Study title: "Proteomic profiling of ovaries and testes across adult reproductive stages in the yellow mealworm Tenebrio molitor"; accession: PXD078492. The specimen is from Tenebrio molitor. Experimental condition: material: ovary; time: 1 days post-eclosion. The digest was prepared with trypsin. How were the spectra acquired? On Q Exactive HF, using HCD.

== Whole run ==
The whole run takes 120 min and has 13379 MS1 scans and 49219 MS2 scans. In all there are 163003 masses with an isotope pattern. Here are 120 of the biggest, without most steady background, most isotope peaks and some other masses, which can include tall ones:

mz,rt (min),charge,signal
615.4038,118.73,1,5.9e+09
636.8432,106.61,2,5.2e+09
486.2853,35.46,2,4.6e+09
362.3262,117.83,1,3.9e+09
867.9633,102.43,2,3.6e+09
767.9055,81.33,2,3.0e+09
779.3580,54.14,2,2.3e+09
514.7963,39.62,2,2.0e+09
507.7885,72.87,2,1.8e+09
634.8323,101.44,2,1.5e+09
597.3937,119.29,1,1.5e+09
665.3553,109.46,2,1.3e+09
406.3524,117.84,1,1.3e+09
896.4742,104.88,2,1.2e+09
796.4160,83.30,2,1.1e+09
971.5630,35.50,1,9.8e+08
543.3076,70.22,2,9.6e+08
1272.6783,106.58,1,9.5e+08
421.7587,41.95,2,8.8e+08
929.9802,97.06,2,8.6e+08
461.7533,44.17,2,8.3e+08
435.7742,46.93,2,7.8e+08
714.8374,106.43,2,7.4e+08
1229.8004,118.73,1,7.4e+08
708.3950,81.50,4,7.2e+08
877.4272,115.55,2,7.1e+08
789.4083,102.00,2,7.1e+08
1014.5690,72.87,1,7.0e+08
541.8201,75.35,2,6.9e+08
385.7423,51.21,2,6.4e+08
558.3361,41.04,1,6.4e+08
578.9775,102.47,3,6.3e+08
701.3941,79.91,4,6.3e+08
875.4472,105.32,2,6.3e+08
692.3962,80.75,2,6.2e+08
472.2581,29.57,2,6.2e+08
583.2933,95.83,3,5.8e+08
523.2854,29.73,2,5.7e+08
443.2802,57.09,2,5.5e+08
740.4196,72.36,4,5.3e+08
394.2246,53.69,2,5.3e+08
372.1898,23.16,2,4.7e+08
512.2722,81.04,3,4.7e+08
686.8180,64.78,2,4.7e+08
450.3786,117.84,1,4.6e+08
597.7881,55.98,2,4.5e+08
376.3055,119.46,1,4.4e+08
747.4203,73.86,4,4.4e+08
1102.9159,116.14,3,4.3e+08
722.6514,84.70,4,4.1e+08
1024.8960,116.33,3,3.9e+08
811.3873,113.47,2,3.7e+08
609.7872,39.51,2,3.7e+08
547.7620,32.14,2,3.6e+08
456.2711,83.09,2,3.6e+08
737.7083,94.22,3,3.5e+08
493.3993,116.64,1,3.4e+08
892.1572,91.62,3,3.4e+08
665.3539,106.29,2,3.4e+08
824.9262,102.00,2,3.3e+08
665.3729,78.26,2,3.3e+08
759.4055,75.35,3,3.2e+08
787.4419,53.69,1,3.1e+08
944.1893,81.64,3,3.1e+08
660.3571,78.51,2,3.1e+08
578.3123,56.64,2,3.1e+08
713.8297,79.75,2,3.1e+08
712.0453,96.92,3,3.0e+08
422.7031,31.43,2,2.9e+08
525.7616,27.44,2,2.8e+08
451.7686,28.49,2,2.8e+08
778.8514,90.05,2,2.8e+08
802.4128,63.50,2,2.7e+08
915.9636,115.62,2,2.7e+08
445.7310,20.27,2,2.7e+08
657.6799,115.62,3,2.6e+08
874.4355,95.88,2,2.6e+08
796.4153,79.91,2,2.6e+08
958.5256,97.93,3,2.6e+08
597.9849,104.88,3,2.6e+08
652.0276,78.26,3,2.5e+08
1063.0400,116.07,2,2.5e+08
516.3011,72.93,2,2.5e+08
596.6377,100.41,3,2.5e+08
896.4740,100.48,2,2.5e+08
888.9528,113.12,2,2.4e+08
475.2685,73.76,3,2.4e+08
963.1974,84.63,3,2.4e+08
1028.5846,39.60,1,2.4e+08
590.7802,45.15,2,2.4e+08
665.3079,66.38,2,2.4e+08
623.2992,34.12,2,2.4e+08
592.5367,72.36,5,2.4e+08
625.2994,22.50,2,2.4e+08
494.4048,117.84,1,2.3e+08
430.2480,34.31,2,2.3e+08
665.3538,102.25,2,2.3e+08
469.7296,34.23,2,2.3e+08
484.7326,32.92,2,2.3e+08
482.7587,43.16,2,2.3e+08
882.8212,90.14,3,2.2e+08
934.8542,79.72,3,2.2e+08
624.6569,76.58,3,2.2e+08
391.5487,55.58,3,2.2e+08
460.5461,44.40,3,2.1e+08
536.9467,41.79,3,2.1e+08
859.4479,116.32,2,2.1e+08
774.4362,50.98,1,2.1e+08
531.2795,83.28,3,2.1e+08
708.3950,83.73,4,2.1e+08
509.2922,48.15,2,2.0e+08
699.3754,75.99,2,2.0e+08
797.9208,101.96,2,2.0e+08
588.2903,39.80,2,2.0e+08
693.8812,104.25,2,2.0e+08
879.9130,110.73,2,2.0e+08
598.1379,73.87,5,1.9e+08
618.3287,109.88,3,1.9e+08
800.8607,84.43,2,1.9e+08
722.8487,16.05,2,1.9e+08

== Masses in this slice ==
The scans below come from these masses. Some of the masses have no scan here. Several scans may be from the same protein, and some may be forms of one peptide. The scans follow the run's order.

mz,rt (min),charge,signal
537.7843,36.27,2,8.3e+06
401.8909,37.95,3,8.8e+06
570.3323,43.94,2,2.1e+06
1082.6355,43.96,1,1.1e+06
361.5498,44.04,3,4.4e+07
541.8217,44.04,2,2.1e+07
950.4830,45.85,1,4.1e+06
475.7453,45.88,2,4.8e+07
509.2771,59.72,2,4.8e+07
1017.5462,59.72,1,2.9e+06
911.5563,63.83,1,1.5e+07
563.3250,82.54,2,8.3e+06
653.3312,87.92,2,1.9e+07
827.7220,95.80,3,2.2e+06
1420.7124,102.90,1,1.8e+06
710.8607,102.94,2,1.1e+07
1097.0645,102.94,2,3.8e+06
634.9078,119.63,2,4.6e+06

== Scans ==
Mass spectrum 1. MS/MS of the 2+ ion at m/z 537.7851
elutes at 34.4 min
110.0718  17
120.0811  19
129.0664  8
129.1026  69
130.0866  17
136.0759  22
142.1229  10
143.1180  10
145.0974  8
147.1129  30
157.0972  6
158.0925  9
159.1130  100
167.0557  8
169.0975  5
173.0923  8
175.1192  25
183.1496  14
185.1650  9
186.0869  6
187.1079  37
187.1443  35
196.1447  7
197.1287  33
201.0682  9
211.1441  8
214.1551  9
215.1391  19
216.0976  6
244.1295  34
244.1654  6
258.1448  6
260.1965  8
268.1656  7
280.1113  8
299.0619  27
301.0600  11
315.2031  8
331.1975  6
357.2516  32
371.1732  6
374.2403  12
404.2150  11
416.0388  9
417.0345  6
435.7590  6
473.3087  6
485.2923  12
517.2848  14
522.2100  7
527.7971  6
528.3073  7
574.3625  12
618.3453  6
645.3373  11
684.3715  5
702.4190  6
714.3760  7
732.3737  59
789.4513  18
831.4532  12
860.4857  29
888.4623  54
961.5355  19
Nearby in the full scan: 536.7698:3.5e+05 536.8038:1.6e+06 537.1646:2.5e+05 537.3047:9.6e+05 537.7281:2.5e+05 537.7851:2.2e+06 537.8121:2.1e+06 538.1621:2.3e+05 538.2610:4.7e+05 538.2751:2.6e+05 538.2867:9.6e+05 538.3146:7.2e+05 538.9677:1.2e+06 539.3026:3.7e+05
Peak identities: 147.11 [y1] | 260.20 [y2] | 357.25 [y3] | 517.28 [y4] | 645.34 [y6] | 732.37 [y7] | 831.45 [y8] | 888.46 [y9] | 187.11 [b2] | 244.13 [b3] | 129.10 [y1-H2O] | 130.09 [y1-NH3] | 169.10 [b2-H2O] | 159.11 [a2] | 216.10 [int(SGA)] | 371.17 [int(C(cam)PL)]
First choice: SVGVSGAC(cam)PLK (confidence 0.99)
Probably mixed in: ITASQTVNIK, 2+, precursor 537.81. Ions: 215.14 [b2] | 374.24 [y3] | 473.31 [y4] | 702.42 [y6] | 789.45 [y7] | 860.49 [y8] | 961.54 [y9]

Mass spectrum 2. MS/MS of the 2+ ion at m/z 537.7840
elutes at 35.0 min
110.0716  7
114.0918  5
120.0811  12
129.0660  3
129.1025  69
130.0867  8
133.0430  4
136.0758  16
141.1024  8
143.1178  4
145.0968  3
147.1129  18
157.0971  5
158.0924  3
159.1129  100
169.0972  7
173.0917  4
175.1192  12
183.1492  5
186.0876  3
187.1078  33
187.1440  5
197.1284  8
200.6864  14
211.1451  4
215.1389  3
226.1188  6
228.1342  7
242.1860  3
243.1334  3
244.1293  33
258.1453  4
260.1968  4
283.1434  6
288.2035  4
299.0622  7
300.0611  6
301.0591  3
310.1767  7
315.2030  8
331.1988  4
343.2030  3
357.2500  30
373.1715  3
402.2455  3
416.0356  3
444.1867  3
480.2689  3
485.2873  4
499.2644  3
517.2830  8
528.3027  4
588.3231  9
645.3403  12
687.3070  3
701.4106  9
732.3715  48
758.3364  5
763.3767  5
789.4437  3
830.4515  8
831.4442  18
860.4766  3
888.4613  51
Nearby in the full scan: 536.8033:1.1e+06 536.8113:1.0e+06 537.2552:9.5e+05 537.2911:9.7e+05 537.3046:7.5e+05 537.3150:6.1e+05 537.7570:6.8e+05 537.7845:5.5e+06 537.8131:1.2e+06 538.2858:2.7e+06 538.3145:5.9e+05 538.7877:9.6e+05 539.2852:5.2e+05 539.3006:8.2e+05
Same precursor as scan 1. The peaks in common include that scan's y1, y2, y3, y4, y6, y7, y8 and y9.
Peak identities: 147.11 [y1] | 260.20 [y2] | 357.25 [y3] | 517.28 [y4] | 588.32 [y5] | 645.34 [y6] | 732.37 [y7] | 831.44 [y8] | 888.46 [y9] | 187.11 [b2] | 244.13 [b3] | 129.10 [y1-H2O] | 130.09 [y1-NH3] | 242.19 [y2-H2O] | 169.10 [b2-H2O] | 226.12 [b3-H2O] | 159.11 [a2] | 129.07 [int(GA)] | 157.10 [int(VG)] | 183.15 [int(PL-CO)] | 211.15 [int(PL)] | 133.04 [immonium C(cam)]
First choice: SVGVSGAC(cam)PLK (confidence 0.99)

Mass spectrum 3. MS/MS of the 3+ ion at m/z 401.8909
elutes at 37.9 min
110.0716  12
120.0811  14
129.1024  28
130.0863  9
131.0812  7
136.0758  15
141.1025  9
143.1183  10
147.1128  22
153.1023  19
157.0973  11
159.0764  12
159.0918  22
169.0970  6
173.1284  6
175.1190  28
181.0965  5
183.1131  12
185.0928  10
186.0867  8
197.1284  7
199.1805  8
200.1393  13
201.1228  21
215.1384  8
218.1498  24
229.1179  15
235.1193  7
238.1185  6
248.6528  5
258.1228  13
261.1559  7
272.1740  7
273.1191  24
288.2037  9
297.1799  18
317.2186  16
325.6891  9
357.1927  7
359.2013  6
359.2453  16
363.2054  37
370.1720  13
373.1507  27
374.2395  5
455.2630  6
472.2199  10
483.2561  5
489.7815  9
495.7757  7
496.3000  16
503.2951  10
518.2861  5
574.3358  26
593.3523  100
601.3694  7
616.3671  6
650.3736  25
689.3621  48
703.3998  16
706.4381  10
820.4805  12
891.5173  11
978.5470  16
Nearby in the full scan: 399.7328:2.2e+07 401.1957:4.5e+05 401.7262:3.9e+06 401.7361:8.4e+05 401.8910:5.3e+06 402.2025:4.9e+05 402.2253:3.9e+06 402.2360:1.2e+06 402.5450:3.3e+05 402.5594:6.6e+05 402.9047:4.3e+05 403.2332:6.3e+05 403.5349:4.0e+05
Peak identities: 175.12 [y1] | 288.20 [y2] | 496.30 [y4] | 248.65 [y4(2+)] | 593.35 [y5] | 297.18 [y5(2+)] | 706.44 [y6] | 820.48 [y7] | 891.52 [y8] | 978.55 [y9] | 489.78 [y9(2+)] | 273.12 [int(SAN)] | 370.17 [int(PSAN)] | 483.26 [int(PSANL)] | 110.07 [immonium H]
First choice: (cam)-APSANLPHALR (confidence 0.60)

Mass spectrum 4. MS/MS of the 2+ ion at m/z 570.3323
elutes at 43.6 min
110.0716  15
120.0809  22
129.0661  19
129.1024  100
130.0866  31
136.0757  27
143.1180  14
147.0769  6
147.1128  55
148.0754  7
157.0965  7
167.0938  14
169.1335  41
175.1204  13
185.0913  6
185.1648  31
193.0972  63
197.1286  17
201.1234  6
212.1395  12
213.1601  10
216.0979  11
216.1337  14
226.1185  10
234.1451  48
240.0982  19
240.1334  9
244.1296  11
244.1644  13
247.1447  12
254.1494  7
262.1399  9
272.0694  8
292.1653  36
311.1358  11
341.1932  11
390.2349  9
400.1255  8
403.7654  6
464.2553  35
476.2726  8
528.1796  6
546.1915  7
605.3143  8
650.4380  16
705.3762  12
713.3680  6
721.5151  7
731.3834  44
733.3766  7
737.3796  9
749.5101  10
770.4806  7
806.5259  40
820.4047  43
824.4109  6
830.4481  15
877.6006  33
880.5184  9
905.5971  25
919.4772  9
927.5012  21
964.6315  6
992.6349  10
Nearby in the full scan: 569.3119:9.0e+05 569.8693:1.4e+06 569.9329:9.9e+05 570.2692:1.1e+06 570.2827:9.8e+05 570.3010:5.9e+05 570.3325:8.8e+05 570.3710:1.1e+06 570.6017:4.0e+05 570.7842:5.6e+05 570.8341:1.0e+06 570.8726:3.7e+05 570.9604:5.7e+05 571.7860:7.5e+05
Peak identities: 147.11 [y1] | 341.19 [y2] | 731.38 [y6] | 830.45 [y7] | 927.50 [y8] | 464.26 [y8(2+)] | 213.16 [b2] | 129.10 [y1-H2O] | 130.09 [y1-NH3] | 185.16 [a2] | 254.15 [int(PVG)] | 110.07 [immonium H] | 136.08 [immonium Y]
First choice: LVPVGYGIH(cam)K (confidence 0.90)

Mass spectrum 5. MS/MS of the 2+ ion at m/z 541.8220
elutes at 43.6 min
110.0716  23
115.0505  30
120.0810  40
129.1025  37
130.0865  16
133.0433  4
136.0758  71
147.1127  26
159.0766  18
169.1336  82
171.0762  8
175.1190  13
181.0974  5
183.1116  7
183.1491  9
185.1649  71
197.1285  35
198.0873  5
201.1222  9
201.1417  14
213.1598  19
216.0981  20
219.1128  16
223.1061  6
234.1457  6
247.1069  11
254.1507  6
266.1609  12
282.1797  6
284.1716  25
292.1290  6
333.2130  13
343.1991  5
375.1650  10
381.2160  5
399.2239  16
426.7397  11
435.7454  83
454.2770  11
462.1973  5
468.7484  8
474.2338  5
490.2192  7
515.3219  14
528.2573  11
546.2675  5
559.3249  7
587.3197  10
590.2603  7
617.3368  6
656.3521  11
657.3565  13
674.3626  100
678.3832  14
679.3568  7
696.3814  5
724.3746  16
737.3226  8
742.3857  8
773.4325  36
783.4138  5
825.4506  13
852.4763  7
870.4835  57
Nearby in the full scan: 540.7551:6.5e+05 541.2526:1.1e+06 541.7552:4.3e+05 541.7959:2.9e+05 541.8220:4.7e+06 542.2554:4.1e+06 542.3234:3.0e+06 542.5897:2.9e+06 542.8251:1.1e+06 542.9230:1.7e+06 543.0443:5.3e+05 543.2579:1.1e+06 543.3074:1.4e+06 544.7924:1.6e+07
Relative to scan 4, this peptide measures about 57.02 Da lighter. Recurring here: scan 4's b2 and y1. Moved by the same mass, divided by the ion's charge: scan 4's y2 to 284.17, y6 to 674.36, y7 to 773.43, y8 to 870.48, y8(2+) to 435.75.
Peak identities: 147.11 [y1] | 284.17 [y2] | 454.28 [y4] | 617.34 [y5] | 674.36 [y6] | 773.43 [y7] | 870.48 [y8] | 435.75 [y8(2+)] | 213.16 [b2] | 129.10 [y1-H2O] | 130.09 [y1-NH3] | 266.16 [y2-H2O] | 185.16 [a2] | 169.13 [int(VP-CO)] | 197.13 [int(VP)] | 254.15 [int(PVG)] | 474.23 [int(PVGYG)] | 587.32 [int(PVGYGI)] | 110.07 [immonium H] | 136.08 [immonium Y]
First choice: LVPVGYGIHK (confidence 0.99)

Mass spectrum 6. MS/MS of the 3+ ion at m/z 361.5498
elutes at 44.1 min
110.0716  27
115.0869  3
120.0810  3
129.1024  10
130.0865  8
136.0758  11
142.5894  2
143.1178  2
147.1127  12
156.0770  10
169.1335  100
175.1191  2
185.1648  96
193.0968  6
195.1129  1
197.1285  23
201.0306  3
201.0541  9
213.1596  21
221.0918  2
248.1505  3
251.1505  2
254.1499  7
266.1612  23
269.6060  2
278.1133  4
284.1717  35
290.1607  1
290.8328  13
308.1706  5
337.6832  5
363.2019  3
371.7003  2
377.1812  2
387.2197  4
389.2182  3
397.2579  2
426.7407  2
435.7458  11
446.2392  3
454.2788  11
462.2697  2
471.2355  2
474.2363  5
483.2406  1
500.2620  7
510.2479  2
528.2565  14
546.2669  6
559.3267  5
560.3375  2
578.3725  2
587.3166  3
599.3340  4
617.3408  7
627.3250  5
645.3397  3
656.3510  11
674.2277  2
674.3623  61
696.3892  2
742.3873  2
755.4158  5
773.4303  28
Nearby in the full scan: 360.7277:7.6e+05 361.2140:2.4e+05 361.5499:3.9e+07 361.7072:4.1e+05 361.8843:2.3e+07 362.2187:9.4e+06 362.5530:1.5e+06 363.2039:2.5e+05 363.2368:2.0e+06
Same neutral mass as scan 5, at another charge and at about the same time. Shared peaks include that scan's b2, y1, y2, y4, y5, y6, y7 and y8(2+).
Peak identities: 147.11 [y1] | 284.17 [y2] | 142.59 [y2(2+)] | 397.26 [y3] | 454.28 [y4] | 617.34 [y5] | 674.36 [y6] | 337.68 [y6(2+)] | 773.43 [y7] | 387.22 [y7(2+)] | 435.75 [y8(2+)] | 290.83 [y8(3+)] | 213.16 [b2] | 129.10 [y1-H2O] | 130.09 [y1-NH3] | 266.16 [y2-H2O] | 185.16 [a2] | 169.13 [int(VP-CO)] | 193.10 [int(GY-CO)] | 197.13 [int(VP)] | 221.09 [int(GY)] | 251.15 [int(IH)] | 254.15 [int(PVG)] | 278.11 [int(GYG)] | 308.17 [int(GIH)] | 377.18 [int(VGYG)] | 471.24 [int(YGIH)] | 474.24 [int(PVGYG)] | 587.32 [int(PVGYGI)] | 110.07 [immonium H] | 136.08 [immonium Y]
First choice: LVPVGYGIHK (confidence 0.99)

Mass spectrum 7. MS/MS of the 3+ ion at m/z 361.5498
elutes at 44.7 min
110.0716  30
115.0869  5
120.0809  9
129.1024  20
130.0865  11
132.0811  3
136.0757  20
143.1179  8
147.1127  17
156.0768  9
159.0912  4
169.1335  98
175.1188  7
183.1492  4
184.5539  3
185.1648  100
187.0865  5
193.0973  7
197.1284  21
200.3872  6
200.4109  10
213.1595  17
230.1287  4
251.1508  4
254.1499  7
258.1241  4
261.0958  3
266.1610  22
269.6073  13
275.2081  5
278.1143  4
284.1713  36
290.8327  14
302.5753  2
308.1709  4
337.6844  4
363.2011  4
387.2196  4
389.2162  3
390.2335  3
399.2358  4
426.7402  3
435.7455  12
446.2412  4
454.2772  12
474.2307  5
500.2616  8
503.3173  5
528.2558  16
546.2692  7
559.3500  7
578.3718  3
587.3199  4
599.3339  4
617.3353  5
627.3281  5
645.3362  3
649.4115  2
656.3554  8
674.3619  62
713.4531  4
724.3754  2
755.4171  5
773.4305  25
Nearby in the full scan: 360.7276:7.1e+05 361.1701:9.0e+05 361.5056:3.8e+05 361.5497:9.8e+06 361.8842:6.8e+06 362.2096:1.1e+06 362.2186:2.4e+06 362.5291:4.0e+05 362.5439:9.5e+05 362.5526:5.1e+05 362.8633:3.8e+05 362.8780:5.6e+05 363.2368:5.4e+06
Same precursor as scan 6. Recurring here: scan 6's y4, y5, y6, y6(2+), y7, y7(2+), y8(2+) and y8(3+).
Peak identities: 147.11 [y1] | 284.17 [y2] | 454.28 [y4] | 617.34 [y5] | 674.36 [y6] | 337.68 [y6(2+)] | 773.43 [y7] | 387.22 [y7(2+)] | 435.75 [y8(2+)] | 290.83 [y8(3+)] | 213.16 [b2] | 129.10 [y1-H2O] | 130.09 [y1-NH3] | 266.16 [y2-H2O] | 185.16 [a2] | 169.13 [int(VP-CO)] | 197.13 [int(VP)] | 251.15 [int(IH)] | 254.15 [int(PVG)] | 278.11 [int(GYG)] | 308.17 [int(GIH)] | 474.23 [int(PVGYG)] | 587.32 [int(PVGYGI)] | 110.07 [immonium H] | 136.08 [immonium Y]
First choice: LVPVGYGIHK (confidence 0.99)

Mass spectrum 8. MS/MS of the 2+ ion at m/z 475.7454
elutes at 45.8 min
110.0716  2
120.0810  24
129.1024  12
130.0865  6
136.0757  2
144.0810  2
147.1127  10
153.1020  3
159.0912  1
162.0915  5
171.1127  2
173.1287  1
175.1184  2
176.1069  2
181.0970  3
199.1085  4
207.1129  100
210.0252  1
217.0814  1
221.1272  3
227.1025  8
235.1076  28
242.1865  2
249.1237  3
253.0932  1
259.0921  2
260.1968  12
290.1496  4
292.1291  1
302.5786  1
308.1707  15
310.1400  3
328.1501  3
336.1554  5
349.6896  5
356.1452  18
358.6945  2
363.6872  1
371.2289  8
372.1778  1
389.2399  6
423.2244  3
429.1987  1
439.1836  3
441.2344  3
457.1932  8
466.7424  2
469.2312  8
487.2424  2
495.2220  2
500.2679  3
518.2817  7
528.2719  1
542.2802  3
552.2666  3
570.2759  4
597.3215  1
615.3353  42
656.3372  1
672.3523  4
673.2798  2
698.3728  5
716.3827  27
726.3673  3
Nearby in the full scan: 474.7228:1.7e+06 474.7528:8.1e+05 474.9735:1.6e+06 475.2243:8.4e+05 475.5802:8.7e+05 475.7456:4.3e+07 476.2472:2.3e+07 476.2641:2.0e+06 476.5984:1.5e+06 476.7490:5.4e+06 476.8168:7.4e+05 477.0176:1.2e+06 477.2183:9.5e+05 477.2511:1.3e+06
Peak identities: 147.11 [y1] | 260.20 [y2] | 389.24 [y3] | 518.28 [y4] | 615.34 [y5] | 308.17 [y5(2+)] | 716.38 [y6] | 358.69 [y6(2+)] | 235.11 [b2] | 336.16 [b3] | 129.10 [y1-H2O] | 130.09 [y1-NH3] | 242.19 [y2-H2O] | 371.23 [y3-H2O] | 500.27 [y4-H2O] | 597.32 [y5-H2O] | 698.37 [y6-H2O] | 349.69 [y6-H2O(2+)] | 423.22 [y7-H2O(2+)] | 673.28 [b6-H2O] | 207.11 [a2] | 466.74 [precursor-H2O(2+)] | 171.11 [int(TP-CO)] | 181.10 [int(TP-H2O)] | 199.11 [int(TP)] | 221.13 [int(FT-CO)] | 227.10 [int(PE)] | 249.12 [int(FT)] | 259.09 [int(EE)] | 310.14 [int(TPE-H2O)] | 328.15 [int(TPE)] | 356.15 [int(PEE)] | 372.18 [int(EEL)] | 457.19 [int(TPEE)] | 469.23 [int(PEEL)] | 120.08 [immonium F]
First choice: SFTPEELK (confidence 0.99)

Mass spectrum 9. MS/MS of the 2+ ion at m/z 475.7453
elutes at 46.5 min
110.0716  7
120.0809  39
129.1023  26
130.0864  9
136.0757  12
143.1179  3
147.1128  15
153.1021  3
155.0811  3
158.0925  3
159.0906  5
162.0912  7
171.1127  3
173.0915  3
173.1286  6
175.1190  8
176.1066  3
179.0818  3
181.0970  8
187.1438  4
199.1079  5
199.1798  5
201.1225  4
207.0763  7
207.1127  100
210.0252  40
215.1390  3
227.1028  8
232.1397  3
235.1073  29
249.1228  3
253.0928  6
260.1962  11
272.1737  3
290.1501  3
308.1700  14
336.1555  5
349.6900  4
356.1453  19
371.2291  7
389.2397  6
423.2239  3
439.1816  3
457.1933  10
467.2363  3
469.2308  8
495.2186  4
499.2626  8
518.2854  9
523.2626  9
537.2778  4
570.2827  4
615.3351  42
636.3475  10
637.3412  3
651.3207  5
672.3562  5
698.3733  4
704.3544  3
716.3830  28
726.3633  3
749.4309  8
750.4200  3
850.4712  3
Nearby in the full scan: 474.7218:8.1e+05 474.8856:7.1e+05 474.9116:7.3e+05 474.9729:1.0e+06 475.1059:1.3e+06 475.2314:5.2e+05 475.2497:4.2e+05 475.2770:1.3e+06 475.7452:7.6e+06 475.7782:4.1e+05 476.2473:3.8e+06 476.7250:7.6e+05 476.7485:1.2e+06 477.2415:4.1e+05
The same precursor as scan 8. Shared peaks include scan 8's b3, y1, y2, y3, y4, y5, y5(2+) and y6.
Peak identities: 147.11 [y1] | 260.20 [y2] | 389.24 [y3] | 518.29 [y4] | 615.34 [y5] | 308.17 [y5(2+)] | 716.38 [y6] | 235.11 [b2] | 336.16 [b3] | 129.10 [y1-H2O] | 130.09 [y1-NH3] | 371.23 [y3-H2O] | 698.37 [y6-H2O] | 349.69 [y6-H2O(2+)] | 423.22 [y7-H2O(2+)] | 207.11 [a2] | 467.24 [precursor-NH3(2+)] | 171.11 [int(TP-CO)] | 181.10 [int(TP-H2O)] | 199.11 [int(TP)] | 227.10 [int(PE)] | 249.12 [int(FT)] | 356.15 [int(PEE)] | 457.19 [int(TPEE)] | 469.23 [int(PEEL)] | 120.08 [immonium F]
First choice: SFTPEELK (confidence 0.99)

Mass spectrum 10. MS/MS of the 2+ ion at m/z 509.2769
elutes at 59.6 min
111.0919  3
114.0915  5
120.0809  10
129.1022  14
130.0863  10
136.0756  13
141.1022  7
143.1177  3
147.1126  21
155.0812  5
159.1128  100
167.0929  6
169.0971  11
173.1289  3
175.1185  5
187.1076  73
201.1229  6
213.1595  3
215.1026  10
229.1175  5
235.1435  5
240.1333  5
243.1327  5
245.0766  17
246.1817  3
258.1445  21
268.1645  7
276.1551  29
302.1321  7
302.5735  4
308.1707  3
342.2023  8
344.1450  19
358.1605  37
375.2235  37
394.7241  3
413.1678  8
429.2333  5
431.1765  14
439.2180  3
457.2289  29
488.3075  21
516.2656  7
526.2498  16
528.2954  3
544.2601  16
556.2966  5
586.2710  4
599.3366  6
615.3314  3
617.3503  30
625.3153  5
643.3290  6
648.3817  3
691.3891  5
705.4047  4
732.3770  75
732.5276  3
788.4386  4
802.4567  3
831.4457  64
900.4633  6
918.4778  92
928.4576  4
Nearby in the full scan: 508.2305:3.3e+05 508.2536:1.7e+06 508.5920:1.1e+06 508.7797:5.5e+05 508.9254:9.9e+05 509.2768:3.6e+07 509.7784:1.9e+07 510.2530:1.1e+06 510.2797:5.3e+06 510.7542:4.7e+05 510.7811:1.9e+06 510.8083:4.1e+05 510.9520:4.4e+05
Peak identities: 147.11 [y1] | 276.16 [y2] | 375.22 [y3] | 488.31 [y4] | 617.35 [y5] | 732.38 [y6] | 831.45 [y7] | 918.48 [y8] | 187.11 [b2] | 643.33 [b6] | 129.10 [y1-H2O] | 130.09 [y1-NH3] | 258.14 [y2-H2O] | 599.34 [y5-H2O] | 900.46 [y8-H2O] | 169.10 [b2-H2O] | 268.16 [b3-H2O] | 625.32 [b6-H2O] | 159.11 [a2] | 615.33 [a6] | 201.12 [int(VE-CO)] | 213.16 [int(LV)] | 215.10 [int(VD)] | 229.12 [int(VE)] | 243.13 [int(EL)] | 245.08 [int(DE)] | 302.13 [int(SVD)] | 342.20 [int(ELV)] | 344.15 [int(VDE)] | 358.16 [int(DEL)] | 431.18 [int(SVDE)] | 457.23 [int(VDEL)]
First choice: VSVDELVEK (confidence 0.99)

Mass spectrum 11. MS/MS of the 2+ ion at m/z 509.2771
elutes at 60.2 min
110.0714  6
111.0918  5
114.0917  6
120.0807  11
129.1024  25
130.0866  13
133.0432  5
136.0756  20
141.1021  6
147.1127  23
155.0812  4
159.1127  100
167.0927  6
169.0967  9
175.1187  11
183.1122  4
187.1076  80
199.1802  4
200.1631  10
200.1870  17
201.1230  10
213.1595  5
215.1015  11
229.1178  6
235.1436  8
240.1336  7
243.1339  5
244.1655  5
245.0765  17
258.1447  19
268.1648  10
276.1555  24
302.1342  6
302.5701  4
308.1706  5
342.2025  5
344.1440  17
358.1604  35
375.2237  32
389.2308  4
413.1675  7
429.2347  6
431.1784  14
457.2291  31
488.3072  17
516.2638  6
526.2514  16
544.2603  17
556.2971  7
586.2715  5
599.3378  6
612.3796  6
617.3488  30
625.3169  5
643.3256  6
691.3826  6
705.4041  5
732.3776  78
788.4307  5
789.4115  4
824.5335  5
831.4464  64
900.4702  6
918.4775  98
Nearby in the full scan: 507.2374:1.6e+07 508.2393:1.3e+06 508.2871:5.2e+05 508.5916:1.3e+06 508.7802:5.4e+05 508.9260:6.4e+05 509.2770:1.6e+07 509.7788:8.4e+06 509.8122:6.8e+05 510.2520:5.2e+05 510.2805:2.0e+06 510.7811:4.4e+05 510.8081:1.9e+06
The same precursor as scan 10. Shared peaks include scan 10's y1, y2, y3, y4, y5, y6, y7 and y8.
Peak identities: 147.11 [y1] | 276.16 [y2] | 375.22 [y3] | 488.31 [y4] | 617.35 [y5] | 732.38 [y6] | 831.45 [y7] | 918.48 [y8] | 187.11 [b2] | 643.33 [b6] | 129.10 [y1-H2O] | 130.09 [y1-NH3] | 258.14 [y2-H2O] | 599.34 [y5-H2O] | 900.47 [y8-H2O] | 169.10 [b2-H2O] | 268.16 [b3-H2O] | 625.32 [b6-H2O] | 159.11 [a2] | 201.12 [int(VE-CO)] | 213.16 [int(LV)] | 215.10 [int(VD)] | 229.12 [int(VE)] | 243.13 [int(EL)] | 245.08 [int(DE)] | 302.13 [int(SVD)] | 342.20 [int(ELV)] | 344.14 [int(VDE)] | 358.16 [int(DEL)] | 431.18 [int(SVDE)] | 457.23 [int(VDEL)]
First choice: VSVDELVEK (confidence 0.99)

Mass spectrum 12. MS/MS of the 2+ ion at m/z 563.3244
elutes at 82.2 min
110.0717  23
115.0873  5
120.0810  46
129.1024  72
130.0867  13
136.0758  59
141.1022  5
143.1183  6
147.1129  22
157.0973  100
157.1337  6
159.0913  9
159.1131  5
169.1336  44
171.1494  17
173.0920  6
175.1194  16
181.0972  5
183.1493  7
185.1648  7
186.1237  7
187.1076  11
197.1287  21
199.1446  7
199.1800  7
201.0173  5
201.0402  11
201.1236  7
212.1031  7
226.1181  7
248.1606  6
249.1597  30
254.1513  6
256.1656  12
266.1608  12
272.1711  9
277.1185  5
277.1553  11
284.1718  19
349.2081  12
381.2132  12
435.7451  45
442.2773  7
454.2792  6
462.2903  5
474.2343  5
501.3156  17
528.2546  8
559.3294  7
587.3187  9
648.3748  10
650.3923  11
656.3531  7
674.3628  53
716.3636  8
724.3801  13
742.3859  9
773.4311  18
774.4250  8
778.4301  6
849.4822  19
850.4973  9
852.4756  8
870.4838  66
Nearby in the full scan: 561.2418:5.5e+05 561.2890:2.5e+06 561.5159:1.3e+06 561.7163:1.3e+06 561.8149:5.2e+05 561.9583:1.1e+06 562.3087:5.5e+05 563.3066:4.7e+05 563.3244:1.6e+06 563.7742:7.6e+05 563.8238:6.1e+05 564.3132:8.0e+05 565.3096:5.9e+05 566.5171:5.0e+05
Relative to scan 5, this peptide measures about 43.00 Da heavier. Shared peaks include that scan's y1, y2, y4, y6, y7, y8 and y8(2+). Moved by the same mass: scan 5's b2 to 256.17.
Peak identities: 147.11 [y1] | 284.17 [y2] | 454.28 [y4] | 674.36 [y6] | 773.43 [y7] | 870.48 [y8] | 435.75 [y8(2+)] | 157.10 [b1] | 256.17 [b2] | 130.09 [y1-NH3] | 266.16 [y2-H2O] | 129.10 [a1] | 169.13 [int(VP-CO)] | 197.13 [int(VP)] | 254.15 [int(PVG)] | 474.23 [int(PVGYG)] | 587.32 [int(PVGYGI)] | 110.07 [immonium H] | 136.08 [immonium Y]
First choice: (carb)-LVPVGYGIHK (confidence 0.90)

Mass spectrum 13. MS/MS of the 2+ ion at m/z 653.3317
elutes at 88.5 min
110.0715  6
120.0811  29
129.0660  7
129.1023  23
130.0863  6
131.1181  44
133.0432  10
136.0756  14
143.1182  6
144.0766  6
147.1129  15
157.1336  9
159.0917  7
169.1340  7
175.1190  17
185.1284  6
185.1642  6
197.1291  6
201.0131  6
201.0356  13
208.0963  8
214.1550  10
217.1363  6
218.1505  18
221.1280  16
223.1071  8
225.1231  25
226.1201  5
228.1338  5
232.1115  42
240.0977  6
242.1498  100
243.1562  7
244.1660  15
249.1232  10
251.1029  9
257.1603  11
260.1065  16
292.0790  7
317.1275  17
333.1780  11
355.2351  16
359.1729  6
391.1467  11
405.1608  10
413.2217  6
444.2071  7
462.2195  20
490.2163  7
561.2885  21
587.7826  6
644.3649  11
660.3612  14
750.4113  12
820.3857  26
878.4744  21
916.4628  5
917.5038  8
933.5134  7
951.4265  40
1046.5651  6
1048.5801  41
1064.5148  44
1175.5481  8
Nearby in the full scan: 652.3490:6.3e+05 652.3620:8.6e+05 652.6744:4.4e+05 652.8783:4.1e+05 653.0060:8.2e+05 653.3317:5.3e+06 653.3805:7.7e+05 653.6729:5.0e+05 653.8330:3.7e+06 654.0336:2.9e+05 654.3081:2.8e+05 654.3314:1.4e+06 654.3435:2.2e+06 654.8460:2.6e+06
Peak identities: 147.11 [y1] | 218.15 [y2] | 333.18 [y3] | 462.22 [y4] | 561.29 [y5] | 660.36 [y6] | 820.39 [y7] | 951.43 [y8] | 1064.51 [y9] | 242.15 [b2] | 355.24 [b3] | 129.10 [y1-H2O] | 130.09 [y1-NH3] | 444.21 [y4-H2O] | 1175.55 [y10-NH3] | 587.78 [y10-H2O(2+)] | 225.12 [b2-NH3] | 214.16 [a2] | 232.11 [int(C(cam)V-CO)] | 260.11 [int(C(cam)V)] | 292.08 [int(MC(cam))] | 359.17 [int(C(cam)VV)] | 391.15 [int(MC(cam)V)] | 405.16 [int(IMC(cam))] | 490.22 [int(MC(cam)VV)] | 133.04 [immonium C(cam)]
First choice: LQIMC(cam)VVEDAK (confidence 0.99)

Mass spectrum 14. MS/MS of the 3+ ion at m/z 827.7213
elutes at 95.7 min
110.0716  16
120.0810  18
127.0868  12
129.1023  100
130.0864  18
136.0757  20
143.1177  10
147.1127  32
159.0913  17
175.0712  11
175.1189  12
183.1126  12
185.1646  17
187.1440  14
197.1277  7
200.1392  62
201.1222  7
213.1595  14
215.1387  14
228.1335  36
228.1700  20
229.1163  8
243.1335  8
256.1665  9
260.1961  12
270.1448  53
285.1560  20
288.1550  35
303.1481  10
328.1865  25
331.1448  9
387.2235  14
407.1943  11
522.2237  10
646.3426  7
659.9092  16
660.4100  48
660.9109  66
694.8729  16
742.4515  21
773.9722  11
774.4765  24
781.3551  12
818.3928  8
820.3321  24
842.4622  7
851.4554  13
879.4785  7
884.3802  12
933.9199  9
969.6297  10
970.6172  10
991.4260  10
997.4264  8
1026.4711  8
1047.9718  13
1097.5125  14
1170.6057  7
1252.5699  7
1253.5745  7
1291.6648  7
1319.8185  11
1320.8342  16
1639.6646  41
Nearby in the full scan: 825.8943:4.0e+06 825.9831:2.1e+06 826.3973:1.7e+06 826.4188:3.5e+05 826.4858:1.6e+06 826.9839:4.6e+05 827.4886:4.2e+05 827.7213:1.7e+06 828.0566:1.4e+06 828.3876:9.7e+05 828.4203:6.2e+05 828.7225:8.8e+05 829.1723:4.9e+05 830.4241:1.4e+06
Peak identities: 147.11 [y1] | 407.19 [y3] | 522.22 [y4] | 781.36 [y6] | 997.43 [y8] | 1639.66 [y13] | 820.33 [y13(2+)] | 884.38 [y14(2+)] | 933.92 [y15(2+)] | 991.43 [y16(2+)] | 1047.97 [y17(2+)] | 1097.51 [y18(2+)] | 175.07 [b2] | 288.16 [b3] | 387.22 [b4] | 129.10 [y1-H2O] | 130.09 [y1-NH3] | 270.14 [b3-H2O] | 328.19 [int(VLD)] | 159.09 [immonium W]
First choice: SSIVLDVKPWDDETDMKDMEK (confidence 0.99)

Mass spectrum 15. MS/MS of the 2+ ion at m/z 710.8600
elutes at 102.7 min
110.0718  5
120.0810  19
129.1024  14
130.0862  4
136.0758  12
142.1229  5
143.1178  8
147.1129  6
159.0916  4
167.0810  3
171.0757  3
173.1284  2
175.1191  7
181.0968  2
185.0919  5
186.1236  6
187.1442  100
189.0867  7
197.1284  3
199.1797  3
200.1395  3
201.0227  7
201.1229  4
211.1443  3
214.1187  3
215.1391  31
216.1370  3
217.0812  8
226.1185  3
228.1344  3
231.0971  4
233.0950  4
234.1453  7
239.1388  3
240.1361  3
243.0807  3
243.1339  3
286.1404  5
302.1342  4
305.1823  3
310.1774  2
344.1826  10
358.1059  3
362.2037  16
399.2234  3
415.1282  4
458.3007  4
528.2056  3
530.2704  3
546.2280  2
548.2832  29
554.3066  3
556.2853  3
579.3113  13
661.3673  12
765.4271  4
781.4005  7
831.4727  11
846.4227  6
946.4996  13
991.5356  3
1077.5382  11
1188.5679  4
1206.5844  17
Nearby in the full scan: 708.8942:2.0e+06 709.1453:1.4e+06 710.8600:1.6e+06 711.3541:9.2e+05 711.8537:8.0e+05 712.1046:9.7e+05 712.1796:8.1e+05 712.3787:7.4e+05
Peak identities: 147.11 [y1] | 234.15 [y2] | 305.18 [y3] | 362.20 [y4] | 548.28 [y5] | 661.37 [y6] | 831.47 [y8] | 946.50 [y9] | 1077.54 [y10] | 1206.58 [y11] | 215.14 [b2] | 344.18 [b3] | 129.10 [y1-H2O] | 130.09 [y1-NH3] | 216.14 [y2-H2O] | 530.27 [y5-H2O] | 1188.57 [y11-H2O] | 197.13 [b2-H2O] | 187.14 [a2] | 243.13 [int(IE)] | 286.14 [int(DGL)] | 399.22 [int(DGLI)] | 159.09 [immonium W]
First choice: TIEMDGLIWGASK (confidence 0.99)

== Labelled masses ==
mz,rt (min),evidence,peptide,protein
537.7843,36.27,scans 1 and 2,SVGVSGAC(cam)PLK,SUN domain-containing protein (A0A8J6H8V3)
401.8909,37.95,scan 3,(cam)-APSANLPHALR (uncertain),"SUN domain-containing protein (A0A8J6H8V3), if the peptide is right"
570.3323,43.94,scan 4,LVPVGYGIH(cam)K,SUN domain-containing protein (A0A8J6H8V3)
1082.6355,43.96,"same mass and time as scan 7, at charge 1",LVPVGYGIHK,SUN domain-containing protein (A0A8J6H8V3)
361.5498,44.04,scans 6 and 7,LVPVGYGIHK,SUN domain-containing protein (A0A8J6H8V3)
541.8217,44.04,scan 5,LVPVGYGIHK,SUN domain-containing protein (A0A8J6H8V3)
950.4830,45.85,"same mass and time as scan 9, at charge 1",SFTPEELK,SUN domain-containing protein (A0A8J6H8V3)
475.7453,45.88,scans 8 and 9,SFTPEELK,SUN domain-containing protein (A0A8J6H8V3)
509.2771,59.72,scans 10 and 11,VSVDELVEK,SUN domain-containing protein (A0A8J6H8V3)
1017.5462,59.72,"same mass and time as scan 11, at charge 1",VSVDELVEK,SUN domain-containing protein (A0A8J6H8V3)
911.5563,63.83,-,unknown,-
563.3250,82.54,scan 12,(carb)-LVPVGYGIHK,SUN domain-containing protein (A0A8J6H8V3)
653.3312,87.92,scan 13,LQIMC(cam)VVEDAK,SUN domain-containing protein (A0A8J6H8V3)
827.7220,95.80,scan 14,SSIVLDVKPWDDETDMKDMEK,SUN domain-containing protein (A0A8J6H8V3)
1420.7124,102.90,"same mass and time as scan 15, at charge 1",TIEMDGLIWGASK,SUN domain-containing protein (A0A8J6H8V3)
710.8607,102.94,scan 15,TIEMDGLIWGASK,SUN domain-containing protein (A0A8J6H8V3)
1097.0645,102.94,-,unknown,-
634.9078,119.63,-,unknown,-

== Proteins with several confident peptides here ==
- Scans 1, 2, 4, 5, 6, 7, 8, 9, 10, 11, 12, 13, 14 and 15: 7 peptides of SUN domain-containing protein (GEV33_013238, A0A8J6H8V3). These scans cover residues 64-82, 135-155 and 159-201 of its 1490 residues. Scan 3 may belong here too.